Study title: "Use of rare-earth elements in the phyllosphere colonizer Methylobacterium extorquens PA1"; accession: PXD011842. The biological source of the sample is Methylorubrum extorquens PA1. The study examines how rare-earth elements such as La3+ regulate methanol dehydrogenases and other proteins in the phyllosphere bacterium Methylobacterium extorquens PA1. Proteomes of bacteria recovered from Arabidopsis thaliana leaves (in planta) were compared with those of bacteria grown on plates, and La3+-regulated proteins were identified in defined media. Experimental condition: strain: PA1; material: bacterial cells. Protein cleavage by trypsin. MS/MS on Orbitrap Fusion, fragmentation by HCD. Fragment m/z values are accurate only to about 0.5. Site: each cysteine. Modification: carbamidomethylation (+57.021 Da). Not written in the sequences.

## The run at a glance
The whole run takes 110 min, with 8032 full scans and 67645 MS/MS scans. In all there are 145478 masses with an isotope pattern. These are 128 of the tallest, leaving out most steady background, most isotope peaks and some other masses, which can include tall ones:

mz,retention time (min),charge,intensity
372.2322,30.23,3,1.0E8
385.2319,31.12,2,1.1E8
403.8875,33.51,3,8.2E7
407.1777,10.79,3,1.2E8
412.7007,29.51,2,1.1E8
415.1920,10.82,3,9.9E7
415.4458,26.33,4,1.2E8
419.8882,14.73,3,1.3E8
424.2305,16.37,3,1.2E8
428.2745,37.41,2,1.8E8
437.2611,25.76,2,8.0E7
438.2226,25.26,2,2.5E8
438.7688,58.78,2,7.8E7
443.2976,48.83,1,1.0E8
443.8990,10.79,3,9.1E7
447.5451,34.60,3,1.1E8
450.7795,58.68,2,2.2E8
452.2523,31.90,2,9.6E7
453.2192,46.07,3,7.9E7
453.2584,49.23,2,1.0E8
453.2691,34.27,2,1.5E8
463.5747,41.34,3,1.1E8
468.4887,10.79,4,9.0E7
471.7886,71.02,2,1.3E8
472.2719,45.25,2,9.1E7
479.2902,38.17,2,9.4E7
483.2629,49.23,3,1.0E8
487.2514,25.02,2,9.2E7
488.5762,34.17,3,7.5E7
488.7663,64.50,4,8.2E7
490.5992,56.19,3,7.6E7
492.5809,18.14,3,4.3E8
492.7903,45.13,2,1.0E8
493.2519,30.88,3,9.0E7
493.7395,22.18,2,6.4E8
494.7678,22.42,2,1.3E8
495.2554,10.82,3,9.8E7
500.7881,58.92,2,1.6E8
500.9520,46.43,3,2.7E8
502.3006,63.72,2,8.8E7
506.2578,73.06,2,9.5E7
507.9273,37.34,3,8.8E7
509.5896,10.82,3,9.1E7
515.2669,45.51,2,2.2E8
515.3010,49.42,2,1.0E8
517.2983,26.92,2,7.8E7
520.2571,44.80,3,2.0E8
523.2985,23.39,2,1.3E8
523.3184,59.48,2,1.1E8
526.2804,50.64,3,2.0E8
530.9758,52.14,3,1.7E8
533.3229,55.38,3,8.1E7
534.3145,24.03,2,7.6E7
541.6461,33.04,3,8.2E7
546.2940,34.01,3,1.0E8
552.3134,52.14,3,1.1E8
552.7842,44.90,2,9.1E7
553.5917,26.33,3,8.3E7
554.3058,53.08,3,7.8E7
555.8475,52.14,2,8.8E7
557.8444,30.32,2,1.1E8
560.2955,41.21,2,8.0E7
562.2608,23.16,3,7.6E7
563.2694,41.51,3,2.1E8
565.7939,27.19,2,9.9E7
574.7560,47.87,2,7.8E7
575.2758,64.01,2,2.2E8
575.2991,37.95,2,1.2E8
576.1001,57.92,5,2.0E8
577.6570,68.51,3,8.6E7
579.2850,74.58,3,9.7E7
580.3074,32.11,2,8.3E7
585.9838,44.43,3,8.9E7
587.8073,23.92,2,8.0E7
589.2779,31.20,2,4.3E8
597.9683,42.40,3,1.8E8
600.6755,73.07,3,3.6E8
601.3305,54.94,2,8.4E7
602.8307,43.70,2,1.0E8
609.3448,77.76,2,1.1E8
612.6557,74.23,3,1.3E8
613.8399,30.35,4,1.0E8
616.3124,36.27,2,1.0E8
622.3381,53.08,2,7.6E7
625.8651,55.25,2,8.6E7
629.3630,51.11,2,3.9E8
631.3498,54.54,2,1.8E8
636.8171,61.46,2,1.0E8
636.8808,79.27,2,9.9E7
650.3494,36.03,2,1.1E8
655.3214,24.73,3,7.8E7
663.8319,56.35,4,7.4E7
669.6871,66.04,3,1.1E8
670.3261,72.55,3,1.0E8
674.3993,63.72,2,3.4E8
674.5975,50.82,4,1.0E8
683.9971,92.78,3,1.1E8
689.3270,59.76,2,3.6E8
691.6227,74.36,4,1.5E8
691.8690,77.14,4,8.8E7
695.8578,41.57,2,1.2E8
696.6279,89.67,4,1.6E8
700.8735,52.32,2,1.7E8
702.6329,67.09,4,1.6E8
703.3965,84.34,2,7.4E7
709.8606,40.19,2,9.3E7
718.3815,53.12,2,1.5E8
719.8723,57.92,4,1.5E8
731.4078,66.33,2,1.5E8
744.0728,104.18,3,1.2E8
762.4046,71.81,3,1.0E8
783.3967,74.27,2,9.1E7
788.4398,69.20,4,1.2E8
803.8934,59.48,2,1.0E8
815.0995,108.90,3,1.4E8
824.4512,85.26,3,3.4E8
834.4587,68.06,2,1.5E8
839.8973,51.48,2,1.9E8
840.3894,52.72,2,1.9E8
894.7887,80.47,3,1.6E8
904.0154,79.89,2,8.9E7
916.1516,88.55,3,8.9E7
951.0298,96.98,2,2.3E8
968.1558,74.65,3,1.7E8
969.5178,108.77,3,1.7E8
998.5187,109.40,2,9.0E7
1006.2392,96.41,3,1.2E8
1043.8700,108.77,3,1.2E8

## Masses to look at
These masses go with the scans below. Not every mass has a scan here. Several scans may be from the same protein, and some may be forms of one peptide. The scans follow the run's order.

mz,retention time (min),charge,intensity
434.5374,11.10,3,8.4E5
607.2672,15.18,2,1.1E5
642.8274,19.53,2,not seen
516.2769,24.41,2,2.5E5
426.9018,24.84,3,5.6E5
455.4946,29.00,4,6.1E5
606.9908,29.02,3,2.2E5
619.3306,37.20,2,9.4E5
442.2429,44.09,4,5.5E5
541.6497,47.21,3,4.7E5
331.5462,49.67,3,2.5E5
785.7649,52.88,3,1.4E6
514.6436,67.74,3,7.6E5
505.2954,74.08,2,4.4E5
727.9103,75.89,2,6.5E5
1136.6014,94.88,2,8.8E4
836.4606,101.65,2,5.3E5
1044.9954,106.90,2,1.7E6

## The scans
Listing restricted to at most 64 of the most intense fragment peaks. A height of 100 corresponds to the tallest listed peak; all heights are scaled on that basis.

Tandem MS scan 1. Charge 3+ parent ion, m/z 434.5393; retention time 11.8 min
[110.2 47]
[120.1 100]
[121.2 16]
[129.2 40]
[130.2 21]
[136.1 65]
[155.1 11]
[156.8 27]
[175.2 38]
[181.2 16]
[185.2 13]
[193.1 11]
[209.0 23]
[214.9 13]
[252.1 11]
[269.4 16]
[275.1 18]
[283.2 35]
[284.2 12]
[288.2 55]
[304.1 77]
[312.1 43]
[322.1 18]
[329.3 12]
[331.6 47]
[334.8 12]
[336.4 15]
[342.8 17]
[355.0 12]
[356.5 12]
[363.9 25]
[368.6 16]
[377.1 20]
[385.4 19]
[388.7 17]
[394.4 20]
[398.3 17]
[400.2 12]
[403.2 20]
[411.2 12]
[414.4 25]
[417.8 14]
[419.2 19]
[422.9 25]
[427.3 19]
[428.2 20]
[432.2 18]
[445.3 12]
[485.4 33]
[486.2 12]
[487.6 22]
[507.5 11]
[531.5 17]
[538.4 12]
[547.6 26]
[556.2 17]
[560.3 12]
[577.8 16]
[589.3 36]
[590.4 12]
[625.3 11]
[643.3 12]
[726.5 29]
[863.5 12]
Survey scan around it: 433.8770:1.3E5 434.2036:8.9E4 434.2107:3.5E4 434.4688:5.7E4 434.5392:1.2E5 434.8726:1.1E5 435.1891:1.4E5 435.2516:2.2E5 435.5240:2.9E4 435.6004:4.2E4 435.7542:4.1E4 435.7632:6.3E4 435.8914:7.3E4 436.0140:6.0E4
Fragment annotation: 175.2: y1 +R, 304.1: y2 +E, 419.2: y3 +D, 589.3: y5 +GI, 726.5: y6 +H, 363.9: y6^2, 863.5: y7 +H, 331.6: y8^3 +Q, 577.8: y9^2 +Y, 283.2: a2, 411.2: a3, 110.2: immonium H, 120.1: immonium F, 136.1: immonium Y, 590.4: y5 isotope
Candidate peptides: {"FYQHHGIDER": "99%"}

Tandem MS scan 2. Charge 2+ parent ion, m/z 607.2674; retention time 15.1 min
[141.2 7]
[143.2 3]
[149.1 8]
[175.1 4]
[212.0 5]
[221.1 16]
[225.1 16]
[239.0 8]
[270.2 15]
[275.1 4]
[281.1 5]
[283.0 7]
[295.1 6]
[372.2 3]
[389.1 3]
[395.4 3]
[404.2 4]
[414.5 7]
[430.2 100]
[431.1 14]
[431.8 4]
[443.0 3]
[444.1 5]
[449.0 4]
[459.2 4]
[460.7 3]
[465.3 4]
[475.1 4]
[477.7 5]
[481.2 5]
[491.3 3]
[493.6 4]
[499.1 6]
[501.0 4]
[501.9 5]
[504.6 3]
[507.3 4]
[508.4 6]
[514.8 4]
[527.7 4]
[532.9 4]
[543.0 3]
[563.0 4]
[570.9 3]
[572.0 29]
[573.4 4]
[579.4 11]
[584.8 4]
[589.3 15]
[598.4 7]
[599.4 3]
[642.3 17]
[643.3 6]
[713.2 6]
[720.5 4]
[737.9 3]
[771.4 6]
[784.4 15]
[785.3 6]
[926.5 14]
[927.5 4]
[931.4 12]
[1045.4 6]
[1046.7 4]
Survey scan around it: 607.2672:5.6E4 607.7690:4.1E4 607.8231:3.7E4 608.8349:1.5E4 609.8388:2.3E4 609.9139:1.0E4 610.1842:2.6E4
Fragment annotation: 175.1: y1 +R, 430.2: y4 +PGT, 642.3: y6 +PD, 771.4: y7 +E, 931.4: y8 +C, 1045.4: y9 +N, 283.0: b3 +APN, 784.4: b7, 141.2: a2, 572.0: y10^2 or b5, 431.1: y4 isotope, 643.3: y6 isotope, 785.3: b7 isotope
Candidate peptides: {"APNCEPDPGTR": "99%"}

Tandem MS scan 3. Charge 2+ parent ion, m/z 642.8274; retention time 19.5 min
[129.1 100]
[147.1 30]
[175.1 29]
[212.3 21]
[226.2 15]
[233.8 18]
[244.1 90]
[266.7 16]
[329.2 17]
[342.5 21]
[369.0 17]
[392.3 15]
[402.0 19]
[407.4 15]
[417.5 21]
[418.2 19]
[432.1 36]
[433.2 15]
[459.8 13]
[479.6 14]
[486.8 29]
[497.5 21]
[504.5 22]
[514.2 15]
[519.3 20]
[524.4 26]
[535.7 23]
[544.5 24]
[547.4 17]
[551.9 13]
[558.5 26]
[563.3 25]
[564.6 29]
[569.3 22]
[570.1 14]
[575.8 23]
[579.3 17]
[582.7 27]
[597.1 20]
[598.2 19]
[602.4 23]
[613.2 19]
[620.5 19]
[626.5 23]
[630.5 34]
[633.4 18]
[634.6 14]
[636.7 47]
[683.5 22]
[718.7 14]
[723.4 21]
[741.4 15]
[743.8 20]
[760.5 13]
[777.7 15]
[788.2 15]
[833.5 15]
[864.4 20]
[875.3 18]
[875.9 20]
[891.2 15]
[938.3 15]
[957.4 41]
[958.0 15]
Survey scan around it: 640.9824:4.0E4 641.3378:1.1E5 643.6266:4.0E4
Fragment annotation: -
Candidate peptides: no reliable match

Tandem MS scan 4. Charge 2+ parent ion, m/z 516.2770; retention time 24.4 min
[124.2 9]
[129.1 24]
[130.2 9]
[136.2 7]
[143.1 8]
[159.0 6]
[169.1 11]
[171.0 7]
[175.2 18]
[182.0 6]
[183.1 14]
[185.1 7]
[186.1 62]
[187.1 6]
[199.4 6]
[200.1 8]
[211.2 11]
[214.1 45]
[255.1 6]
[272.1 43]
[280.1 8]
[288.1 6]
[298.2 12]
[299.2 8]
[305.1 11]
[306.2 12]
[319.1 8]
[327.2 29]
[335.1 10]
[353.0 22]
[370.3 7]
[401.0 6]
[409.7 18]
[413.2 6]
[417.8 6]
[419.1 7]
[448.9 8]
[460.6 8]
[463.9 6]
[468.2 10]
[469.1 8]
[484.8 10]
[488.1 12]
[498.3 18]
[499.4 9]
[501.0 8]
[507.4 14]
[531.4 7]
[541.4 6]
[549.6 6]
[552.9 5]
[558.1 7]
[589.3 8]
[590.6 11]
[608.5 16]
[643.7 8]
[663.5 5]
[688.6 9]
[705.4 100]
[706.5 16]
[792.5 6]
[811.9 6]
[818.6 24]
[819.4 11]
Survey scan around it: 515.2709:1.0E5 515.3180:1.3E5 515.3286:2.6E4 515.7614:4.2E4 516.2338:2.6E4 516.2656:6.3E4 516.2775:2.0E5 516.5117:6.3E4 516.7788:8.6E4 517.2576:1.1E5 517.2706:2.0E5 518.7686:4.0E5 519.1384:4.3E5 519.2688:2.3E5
Fragment annotation: 175.2: y1 +R, 608.5: y6, 705.4: y7 +P, 818.6: y8 +L, 214.1: b2 +NV, 327.2: b3 +L, 186.1: a2, 706.5: y7 isotope, 819.4: y8 isotope
Candidate peptides: {"NVLPTSSASR": "70%"}

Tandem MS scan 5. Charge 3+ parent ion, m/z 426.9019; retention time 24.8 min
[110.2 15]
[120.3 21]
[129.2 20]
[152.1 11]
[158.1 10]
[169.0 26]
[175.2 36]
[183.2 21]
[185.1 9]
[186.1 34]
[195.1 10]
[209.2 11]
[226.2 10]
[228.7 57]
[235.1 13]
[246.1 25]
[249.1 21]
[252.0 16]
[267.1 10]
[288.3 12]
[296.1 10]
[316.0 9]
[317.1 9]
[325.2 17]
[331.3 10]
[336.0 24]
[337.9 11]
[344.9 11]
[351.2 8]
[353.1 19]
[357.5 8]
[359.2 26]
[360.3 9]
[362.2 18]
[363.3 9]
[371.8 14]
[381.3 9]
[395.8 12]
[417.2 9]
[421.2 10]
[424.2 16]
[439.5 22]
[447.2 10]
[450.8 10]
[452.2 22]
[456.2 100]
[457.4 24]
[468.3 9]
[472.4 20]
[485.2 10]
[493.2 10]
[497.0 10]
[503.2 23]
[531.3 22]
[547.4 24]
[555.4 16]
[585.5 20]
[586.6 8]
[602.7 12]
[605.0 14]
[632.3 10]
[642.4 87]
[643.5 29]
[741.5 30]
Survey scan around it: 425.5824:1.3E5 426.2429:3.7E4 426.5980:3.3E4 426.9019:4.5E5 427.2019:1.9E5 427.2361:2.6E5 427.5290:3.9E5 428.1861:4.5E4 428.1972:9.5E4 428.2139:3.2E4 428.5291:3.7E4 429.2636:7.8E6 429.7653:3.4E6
Fragment annotation: 175.2: y1 +R, 246.1: y2 +A, 359.2: y3 +I, 456.2: y4 +P, 228.7: y4^2, 555.4: y5 +V, 642.4: y6 +S, 741.5: y7 +V, 468.3: y9^2 +GH, 497.0: y10^2 +G, 547.4: y11^2 +T, 186.1: b2 +GQ, 169.0: b2-17, 158.1: a2 or y1-17, 360.3: y3 isotope, 457.4: y4 isotope, 643.5: y6 isotope
Candidate peptides: {"GQTGGHVSVPIAR": "99%"}

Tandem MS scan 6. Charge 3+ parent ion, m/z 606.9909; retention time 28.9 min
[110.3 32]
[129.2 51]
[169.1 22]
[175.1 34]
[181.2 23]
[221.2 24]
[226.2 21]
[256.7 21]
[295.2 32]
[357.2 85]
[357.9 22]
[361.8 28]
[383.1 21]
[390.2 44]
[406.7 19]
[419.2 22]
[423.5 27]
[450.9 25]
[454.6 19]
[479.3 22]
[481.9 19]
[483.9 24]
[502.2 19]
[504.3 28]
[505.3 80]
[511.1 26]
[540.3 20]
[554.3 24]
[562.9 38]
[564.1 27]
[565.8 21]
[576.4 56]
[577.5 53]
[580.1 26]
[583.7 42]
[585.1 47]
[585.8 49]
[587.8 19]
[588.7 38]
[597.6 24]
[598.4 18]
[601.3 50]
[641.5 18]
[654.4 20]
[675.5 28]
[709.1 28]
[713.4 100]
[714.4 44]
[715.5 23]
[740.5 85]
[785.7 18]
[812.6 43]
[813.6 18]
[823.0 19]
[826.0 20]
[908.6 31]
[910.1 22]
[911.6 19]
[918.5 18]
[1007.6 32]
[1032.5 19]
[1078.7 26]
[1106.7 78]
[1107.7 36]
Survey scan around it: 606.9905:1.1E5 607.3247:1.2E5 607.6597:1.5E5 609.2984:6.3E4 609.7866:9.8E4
Fragment annotation: 175.1: y1 +R, 390.2: y4 +GTG, 505.3: y5 +D, 576.4: y6 +A, 713.4: y7 +H, 357.2: y7^2, 812.6: y8 +V, 911.6: y9 +V, 540.3: y11^2 +PA, 583.7: y17^3, 641.5: b6, 740.5: b7 +V, 419.2: b8^2 +P, 908.6: b9 +A, 1007.6: b10 +V, 504.3: b10^2, 1106.7: b11 +V, 823.0: b17^2, 785.7: b16-18^2, 601.3: precursor-18^3, 110.3: immonium H, 714.4: y7 isotope, 813.6: y8 isotope, 1107.7: b11 isotope
Candidate peptides: {"AAVRDQVPAVVHADGTGR": "99%"}

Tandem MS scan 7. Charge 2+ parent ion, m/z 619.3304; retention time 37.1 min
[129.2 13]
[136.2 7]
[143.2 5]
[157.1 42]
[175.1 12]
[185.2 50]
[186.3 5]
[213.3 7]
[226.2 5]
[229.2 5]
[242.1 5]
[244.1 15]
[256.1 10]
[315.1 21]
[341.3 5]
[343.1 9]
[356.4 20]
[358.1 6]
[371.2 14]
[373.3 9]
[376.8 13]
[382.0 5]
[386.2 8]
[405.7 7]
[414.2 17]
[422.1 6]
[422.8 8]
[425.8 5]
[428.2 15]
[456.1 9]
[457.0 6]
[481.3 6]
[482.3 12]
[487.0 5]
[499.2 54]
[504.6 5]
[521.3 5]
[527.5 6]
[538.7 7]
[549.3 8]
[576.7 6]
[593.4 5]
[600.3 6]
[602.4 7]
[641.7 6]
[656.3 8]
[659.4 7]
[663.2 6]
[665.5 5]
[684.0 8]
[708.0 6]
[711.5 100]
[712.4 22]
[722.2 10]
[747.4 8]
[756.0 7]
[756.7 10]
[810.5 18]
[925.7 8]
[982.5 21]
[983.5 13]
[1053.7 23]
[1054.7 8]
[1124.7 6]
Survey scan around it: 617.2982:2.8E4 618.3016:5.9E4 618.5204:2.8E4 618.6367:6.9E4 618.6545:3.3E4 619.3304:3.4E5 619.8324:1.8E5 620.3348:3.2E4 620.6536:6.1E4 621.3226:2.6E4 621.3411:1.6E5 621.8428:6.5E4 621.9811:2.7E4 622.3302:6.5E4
Fragment annotation: 175.1: y1 +R, 371.2: y3 +PV, 499.2: y4 +Q, 711.5: y6 +PD, 356.4: y6^2, 810.5: y7 +V, 405.7: y7^2, 982.5: y9 +GD, 1053.7: y10 +A, 1124.7: y11 +A, 185.2: b2 +IA, 256.1: b3 +A, 428.2: b5 +GD, 481.3: y4-18, 482.3: y4-17, 157.1: a2, 712.4: y6 isotope, 983.5: y9 isotope, 1054.7: y10 isotope
Candidate peptides: {"IAAGDVPDQPVR": "99%"}

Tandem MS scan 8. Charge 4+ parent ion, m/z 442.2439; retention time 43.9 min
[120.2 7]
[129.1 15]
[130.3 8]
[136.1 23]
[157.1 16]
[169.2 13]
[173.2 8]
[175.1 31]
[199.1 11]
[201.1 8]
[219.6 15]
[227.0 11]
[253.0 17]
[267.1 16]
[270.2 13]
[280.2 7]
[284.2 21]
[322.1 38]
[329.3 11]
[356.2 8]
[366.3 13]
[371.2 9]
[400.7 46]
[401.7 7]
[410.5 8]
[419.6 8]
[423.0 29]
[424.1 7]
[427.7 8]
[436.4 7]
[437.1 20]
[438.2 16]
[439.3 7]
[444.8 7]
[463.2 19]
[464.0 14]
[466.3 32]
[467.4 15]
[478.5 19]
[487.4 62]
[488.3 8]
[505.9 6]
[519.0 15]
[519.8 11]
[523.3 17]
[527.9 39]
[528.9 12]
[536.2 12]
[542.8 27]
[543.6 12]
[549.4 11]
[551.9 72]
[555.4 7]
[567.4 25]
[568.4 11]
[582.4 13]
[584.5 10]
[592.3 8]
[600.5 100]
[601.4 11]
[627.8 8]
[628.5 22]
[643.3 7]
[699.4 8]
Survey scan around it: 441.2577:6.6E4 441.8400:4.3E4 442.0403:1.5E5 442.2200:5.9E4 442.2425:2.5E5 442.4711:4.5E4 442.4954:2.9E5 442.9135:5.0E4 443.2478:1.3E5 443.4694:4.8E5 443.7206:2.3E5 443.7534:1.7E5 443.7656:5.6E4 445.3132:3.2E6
Fragment annotation: 175.1: y1 +R, 423.0: y7^2, 487.4: y8^2 +E, 600.5: y10^2 +PE, 400.7: y10^3, 270.2: b2 +LR, 466.3: b4 +PV, 567.4: b5 +T, 284.2: b5^2, 643.3: y5-17, 549.4: b5-18, 551.9: y9^2 or y14^3, 568.4: b5 isotope
Candidate peptides: {"LRPVTPEELAERAER": "99%"}

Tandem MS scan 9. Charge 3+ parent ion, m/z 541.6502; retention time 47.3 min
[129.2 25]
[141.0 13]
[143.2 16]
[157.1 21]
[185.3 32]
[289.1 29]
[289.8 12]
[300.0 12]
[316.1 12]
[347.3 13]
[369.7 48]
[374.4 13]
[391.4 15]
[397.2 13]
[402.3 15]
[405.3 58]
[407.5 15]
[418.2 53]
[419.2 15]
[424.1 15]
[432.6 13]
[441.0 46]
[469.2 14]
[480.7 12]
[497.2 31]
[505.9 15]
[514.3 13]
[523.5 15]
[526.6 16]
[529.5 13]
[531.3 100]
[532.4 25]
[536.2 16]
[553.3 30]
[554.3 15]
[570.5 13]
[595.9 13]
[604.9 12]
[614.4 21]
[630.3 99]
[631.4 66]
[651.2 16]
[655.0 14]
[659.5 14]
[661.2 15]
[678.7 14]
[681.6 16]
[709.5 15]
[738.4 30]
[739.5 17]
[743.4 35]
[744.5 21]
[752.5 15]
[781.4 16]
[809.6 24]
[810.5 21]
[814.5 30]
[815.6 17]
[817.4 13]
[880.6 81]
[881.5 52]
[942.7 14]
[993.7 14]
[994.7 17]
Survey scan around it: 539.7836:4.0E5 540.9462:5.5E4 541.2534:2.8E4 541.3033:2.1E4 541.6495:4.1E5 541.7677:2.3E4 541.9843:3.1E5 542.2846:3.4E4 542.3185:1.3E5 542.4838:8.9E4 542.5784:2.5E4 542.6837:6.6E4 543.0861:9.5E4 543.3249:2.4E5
Fragment annotation: 289.1: y2 +NR, 418.2: y3 +E, 531.3: y4 +L, 630.3: y5 +V, 743.4: y6 +I, 814.5: y7 +A, 553.3: b5, 738.4: b7 +QG, 369.7: b7^2, 809.6: b8 +A, 405.3: b8^2, 880.6: b9 +A, 441.0: b9^2, 993.7: b10 +I, 497.2: b10^2, 157.1: y1-18, 419.2: y3 isotope, 532.4: y4 isotope, 739.5: b7 isotope, 744.5: y6 isotope, 815.6: y7 isotope, 881.5: b9 isotope
Candidate peptides: {"VRPTVQGAAIVLENR": "99%"}

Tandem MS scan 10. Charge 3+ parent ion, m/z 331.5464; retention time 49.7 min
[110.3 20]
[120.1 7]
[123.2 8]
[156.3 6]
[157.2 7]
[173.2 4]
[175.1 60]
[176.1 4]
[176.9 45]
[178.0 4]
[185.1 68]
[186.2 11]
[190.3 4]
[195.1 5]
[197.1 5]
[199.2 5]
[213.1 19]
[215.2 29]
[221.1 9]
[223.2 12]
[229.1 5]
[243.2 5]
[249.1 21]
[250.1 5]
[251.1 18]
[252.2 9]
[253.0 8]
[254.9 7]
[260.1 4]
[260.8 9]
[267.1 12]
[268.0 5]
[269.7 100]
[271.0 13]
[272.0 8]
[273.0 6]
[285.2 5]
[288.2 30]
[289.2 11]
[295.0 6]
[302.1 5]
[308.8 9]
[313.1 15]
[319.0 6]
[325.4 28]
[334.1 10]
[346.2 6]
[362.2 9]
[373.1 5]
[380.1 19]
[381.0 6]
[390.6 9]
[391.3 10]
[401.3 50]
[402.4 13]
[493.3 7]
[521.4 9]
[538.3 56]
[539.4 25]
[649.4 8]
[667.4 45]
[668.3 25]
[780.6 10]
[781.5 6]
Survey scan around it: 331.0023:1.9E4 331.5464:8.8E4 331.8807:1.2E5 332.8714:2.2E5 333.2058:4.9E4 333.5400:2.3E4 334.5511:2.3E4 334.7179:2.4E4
Fragment annotation: 175.1: y1 +R, 288.2: y2 +L, 401.3: y3 +L, 538.3: y4 +H, 269.7: y4^2, 667.4: y5 +E, 334.1: y5^2, 223.2: y5^3, 390.6: y6^2 +L, 213.1: b2 +IV, 157.2: y1-18, 649.4: y5-18, 195.1: b2-18, 185.1: a2, 260.8: y6^3 or y4-18^2, 402.4: y3 isotope, 539.4: y4 isotope, 668.3: y5 isotope
Candidate peptides: {"IVLEHLLR": "99%"}

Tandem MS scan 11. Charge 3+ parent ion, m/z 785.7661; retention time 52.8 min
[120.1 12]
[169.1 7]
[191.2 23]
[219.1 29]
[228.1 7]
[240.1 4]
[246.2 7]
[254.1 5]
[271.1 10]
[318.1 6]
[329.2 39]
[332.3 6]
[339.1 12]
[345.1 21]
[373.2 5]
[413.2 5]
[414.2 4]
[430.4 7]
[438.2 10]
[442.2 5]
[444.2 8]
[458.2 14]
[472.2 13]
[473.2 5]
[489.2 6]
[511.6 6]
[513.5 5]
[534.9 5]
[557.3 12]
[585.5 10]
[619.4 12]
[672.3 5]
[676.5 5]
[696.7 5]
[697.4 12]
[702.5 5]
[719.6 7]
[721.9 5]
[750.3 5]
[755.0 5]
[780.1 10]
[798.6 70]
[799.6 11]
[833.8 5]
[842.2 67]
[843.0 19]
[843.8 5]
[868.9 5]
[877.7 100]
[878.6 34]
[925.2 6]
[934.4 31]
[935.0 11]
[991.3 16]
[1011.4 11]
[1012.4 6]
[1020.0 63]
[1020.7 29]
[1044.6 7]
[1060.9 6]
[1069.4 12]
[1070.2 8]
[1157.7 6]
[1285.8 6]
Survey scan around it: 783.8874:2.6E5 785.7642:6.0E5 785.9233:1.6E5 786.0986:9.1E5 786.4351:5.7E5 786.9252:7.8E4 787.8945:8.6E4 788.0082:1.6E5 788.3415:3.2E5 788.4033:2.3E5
Fragment annotation: 246.2: y2 +VK, 345.1: y3 +V, 702.5: y6 +TQQ, 1285.8: y13, 798.6: y16^2 +PGR, 842.2: y17^2 +S, 877.7: y18^2 +A, 934.4: y19^2 +L, 991.3: y20^2 +N, 1020.0: y21^2 +G, 1069.4: y22^2 +V, 219.1: b2 +AF, 318.1: b3 +V, 489.2: b5 +GN, 228.1: y2-18, 472.2: b5-17, 191.2: a2, 585.5: y18^3 or b6-17, 780.1: precursor-18^3, 120.1: immonium F
Candidate peptides: {"AFVGNLASPGRPAGGSTITQQVVK": "99%"}

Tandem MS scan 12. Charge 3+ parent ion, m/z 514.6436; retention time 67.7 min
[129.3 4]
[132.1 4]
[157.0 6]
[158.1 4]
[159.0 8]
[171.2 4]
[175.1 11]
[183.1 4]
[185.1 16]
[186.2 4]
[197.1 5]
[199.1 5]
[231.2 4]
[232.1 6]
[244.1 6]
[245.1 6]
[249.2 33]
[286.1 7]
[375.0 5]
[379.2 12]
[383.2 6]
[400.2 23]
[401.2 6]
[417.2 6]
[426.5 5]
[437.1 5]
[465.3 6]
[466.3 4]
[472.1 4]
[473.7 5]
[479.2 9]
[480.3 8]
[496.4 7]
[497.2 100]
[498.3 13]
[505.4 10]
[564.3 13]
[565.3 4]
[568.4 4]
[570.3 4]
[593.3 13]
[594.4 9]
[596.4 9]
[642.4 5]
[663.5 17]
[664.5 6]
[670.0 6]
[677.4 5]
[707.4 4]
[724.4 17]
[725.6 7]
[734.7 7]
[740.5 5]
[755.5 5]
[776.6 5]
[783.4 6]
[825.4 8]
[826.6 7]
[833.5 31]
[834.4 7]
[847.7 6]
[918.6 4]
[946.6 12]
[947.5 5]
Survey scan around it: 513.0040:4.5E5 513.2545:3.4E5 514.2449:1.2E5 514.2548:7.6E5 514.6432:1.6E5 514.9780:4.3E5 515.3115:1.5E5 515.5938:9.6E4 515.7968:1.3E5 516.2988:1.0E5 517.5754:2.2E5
Fragment annotation: 175.1: y1 +R, 400.2: y4 +PGA, 497.2: y5 +P, 249.2: y5^2, 596.4: y6 +V, 465.3: b4, 564.3: b5 +V, 663.5: b6 +V, 776.6: b7 +L, 833.5: b8 +G, 417.2: b8^2, 946.6: b9 +L, 383.2: y4-17, 479.2: y5-18, 197.1: b2-18, 401.2: y4 isotope, 498.3: y5 isotope, 565.3: b5 isotope, 834.4: b8 isotope, 947.5: b9 isotope
Candidate peptides: {"VDHIVVLGLVPPGAR": "99%"}

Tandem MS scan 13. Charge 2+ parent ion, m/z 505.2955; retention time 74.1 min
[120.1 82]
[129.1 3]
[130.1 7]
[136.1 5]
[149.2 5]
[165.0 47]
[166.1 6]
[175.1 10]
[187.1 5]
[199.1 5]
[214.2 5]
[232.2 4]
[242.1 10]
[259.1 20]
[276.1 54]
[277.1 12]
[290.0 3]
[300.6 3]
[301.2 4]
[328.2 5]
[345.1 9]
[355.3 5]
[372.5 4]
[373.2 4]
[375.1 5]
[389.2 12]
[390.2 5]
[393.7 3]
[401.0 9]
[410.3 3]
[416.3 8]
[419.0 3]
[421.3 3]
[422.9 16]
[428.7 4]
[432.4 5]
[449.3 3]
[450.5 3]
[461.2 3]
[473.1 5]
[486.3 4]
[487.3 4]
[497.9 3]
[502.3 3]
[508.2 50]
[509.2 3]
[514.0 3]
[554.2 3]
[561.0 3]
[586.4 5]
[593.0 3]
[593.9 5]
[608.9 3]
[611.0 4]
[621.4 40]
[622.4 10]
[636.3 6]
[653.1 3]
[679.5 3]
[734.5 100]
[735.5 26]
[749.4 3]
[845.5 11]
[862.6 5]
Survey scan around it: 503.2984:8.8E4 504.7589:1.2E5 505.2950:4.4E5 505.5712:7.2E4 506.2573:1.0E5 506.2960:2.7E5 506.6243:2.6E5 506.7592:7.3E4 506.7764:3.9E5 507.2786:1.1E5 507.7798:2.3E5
Fragment annotation: 175.1: y1 +R, 232.2: y2 +G, 345.1: y3 +L, 508.2: y4 +Y, 621.4: y5 +L, 734.5: y6 +L, 276.1: b2 +FQ, 389.2: b3 +L, 502.3: b4 +L, 214.2: y2-18, 328.2: y3-17, 845.5: y7-17, 259.1: b2-17, 136.1: immonium Y, 509.2: y4 isotope, 622.4: y5 isotope, 735.5: y6 isotope
Candidate peptides: {"FQLLYLGR": "99%"}

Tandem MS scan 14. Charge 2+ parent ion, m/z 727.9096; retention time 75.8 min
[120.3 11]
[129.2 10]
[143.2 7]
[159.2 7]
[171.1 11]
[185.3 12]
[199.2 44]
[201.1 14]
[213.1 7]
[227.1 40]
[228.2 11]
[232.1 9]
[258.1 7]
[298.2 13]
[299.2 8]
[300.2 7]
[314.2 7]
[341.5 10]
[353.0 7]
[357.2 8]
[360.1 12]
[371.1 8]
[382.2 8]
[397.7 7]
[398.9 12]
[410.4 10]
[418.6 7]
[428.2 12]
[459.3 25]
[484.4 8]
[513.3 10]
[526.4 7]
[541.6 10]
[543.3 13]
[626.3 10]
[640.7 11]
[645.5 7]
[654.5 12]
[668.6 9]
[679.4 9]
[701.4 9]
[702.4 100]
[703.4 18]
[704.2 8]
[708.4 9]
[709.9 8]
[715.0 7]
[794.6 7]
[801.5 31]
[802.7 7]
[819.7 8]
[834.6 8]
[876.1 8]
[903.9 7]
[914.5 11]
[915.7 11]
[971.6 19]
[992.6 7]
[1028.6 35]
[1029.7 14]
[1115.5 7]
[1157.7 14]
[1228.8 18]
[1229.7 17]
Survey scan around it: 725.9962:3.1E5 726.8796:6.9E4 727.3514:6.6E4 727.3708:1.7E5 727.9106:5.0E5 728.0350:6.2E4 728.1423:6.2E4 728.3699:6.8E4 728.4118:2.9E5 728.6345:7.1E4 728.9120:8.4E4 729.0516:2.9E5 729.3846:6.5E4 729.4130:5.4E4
Fragment annotation: 232.1: y2 +GR, 360.1: y3 +Q, 459.3: y4 +V, 645.5: y5 +W, 702.4: y6 +G, 801.5: y7 +V, 914.5: y8 +L, 971.6: y9 +G, 1028.6: y10 +G, 1157.7: y11 +E, 1228.8: y12 +A, 227.1: b2 +IL, 298.2: b3 +A, 484.4: b5 +EG, 654.5: b7 +GL, 199.2: a2, 513.3: a6, 159.2: immonium W, 703.4: y6 isotope, 802.7: y7 isotope, 1029.7: y10 isotope, 1229.7: y12 isotope
Candidate peptides: {"ILAEGGLVGWVQGR": "99%"}

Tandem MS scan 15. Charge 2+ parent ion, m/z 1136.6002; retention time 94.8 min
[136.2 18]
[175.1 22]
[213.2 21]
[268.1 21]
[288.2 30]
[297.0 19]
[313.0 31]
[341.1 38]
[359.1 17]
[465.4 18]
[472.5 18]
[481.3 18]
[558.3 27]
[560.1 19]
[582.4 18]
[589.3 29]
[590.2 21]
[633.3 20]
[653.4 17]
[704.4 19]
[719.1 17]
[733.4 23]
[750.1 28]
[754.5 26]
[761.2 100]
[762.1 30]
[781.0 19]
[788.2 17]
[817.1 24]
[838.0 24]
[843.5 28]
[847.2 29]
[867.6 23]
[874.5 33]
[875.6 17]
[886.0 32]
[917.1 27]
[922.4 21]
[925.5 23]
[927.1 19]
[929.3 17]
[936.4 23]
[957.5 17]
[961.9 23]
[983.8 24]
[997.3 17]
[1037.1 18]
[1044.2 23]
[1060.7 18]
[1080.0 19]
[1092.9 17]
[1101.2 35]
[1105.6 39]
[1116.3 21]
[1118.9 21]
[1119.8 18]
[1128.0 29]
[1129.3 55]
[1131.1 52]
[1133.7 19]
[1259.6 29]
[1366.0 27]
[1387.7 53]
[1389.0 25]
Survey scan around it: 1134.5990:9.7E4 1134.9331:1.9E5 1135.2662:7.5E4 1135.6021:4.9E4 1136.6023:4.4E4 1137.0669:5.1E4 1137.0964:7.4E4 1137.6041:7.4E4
Fragment annotation: 175.1: y1 +R, 288.2: y2 +I, 589.3: y5 +DSV, 704.4: y6 +D, 761.2: y7 +G, 874.5: y8 +L, 1060.7: y9 +W, 1259.6: y11 +QA, 1387.7: y13 +GA, 957.5: y19^2, 1101.2: y22^2 +STV, 359.1: b4, 341.1: b4-18, 582.4: b7-18, 653.4: b8-18, 754.5: b9-18, 867.6: b10-18, 762.1: y7 isotope, 875.6: y8 isotope
Candidate peptides: {"ASTVIGAATLGAQAWLGDDSVIR": "99%"}

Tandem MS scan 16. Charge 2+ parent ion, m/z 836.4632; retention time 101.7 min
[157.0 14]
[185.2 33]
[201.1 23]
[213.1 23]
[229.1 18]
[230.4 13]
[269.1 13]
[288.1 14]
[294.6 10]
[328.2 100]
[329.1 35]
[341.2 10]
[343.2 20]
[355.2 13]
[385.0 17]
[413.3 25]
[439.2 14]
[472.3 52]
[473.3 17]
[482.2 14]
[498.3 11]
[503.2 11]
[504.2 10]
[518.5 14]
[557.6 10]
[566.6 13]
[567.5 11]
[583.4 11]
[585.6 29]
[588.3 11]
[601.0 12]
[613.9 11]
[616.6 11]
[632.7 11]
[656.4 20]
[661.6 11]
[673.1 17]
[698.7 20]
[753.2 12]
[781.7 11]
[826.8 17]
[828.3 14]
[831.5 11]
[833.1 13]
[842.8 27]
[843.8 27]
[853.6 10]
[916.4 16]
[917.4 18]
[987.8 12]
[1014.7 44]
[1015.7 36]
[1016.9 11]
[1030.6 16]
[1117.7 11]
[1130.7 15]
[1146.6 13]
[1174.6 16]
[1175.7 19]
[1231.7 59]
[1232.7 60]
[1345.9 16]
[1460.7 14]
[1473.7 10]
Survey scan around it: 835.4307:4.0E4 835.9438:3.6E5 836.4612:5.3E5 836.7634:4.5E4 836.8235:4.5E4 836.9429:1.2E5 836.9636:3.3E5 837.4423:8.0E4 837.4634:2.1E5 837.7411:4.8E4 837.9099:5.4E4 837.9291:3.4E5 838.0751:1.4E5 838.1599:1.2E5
Fragment annotation: 288.1: y2 +LR, 472.3: y4 +AL, 585.6: y5 +L, 698.7: y6 +L, 842.8: y8 +GS, 1014.7: y10 +GD, 1174.6: y11 +C, 1231.7: y12 +G, 616.6: y12^2, 673.1: y13^2 +I, 213.1: b2 +VL, 328.2: b3 +D, 498.3: b5 +IG, 185.2: a2, 413.3: a4, 473.3: y4 isotope, 1015.7: y10 isotope
Candidate peptides: {"VLDIGCGDGSLLALLR": "99%"}

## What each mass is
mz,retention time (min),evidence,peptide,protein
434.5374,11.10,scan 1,FYQHHGIDER,Putative penicillin-binding protein 1A bifunctional (A0A2N9AVW8)
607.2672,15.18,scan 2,APNCEPDPGTR,Carbamoyltransferase (A0AAX3WCX8)
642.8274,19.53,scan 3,no label,-
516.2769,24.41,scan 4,NVLPTSSASR (uncertain),"Chromosome partitioning protein ParA (A0AAX3WK28), if the peptide is right"
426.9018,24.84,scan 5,GQTGGHVSVPIAR,Putative penicillin-binding protein 1A bifunctional (A0A2N9AVW8)
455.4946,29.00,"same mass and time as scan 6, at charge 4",AAVRDQVPAVVHADGTGR,a variant or close relative of Carbamoyltransferase (A0AAX3WCX8)
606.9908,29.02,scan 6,AAVRDQVPAVVHADGTGR,a variant or close relative of Carbamoyltransferase (A0AAX3WCX8)
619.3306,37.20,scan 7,IAAGDVPDQPVR,NUDIX domain-containing protein (A0A1S1NZJ9)
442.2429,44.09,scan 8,LRPVTPEELAERAER,Gamma carbonic anhydrase family protein (A0A2N9AUV5)
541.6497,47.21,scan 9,VRPTVQGAAIVLENR,Putative penicillin-binding protein 1A bifunctional (A0A2N9AVW8)
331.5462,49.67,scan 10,IVLEHLLR,metW
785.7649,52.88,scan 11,AFVGNLASPGRPAGGSTITQQVVK,Putative penicillin-binding protein 1A bifunctional (A0A2N9AVW8)
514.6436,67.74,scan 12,VDHIVVLGLVPPGAR,metW
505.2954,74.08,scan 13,FQLLYLGR,Glutathione S-transferase family protein (A0AAX3WLC4)
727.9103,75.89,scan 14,ILAEGGLVGWVQGR,Carbamoyltransferase (A0AAX3WCX8)
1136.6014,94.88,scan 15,ASTVIGAATLGAQAWLGDDSVIR,Gamma carbonic anhydrase family protein (A0A2N9AUV5)
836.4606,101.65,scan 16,VLDIGCGDGSLLALLR,metW
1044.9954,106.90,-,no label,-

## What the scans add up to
- Scans 1, 5, 9 and 11: 4 peptides of Putative penicillin-binding protein 1A bifunctional (TK0001_4877, A0A2N9AVW8, Methylorubrum extorquens). These scans cover residues 184-193, 198-221, 547-561 and 823-835 of its 1017 residues.
- Scans 2, 6 and 14: 3 peptides of Carbamoyltransferase (KEC54_18150, A0AAX3WCX8, Methylorubrum extorquens) or of its close relatives.
- Scans 8 and 15: 2 peptides of Gamma carbonic anhydrase family protein (KEC54_08705, A0A2N9AUV5, Methylorubrum extorquens). These scans cover residues 26-48 and 146-160 of its 340 residues.
- Scans 10, 12 and 16: 3 peptides of Methionine biosynthesis protein MetW (metW, A0AAX3WK66, Methylorubrum extorquens). These scans cover residues 29-59 and 120-127 of its 229 residues.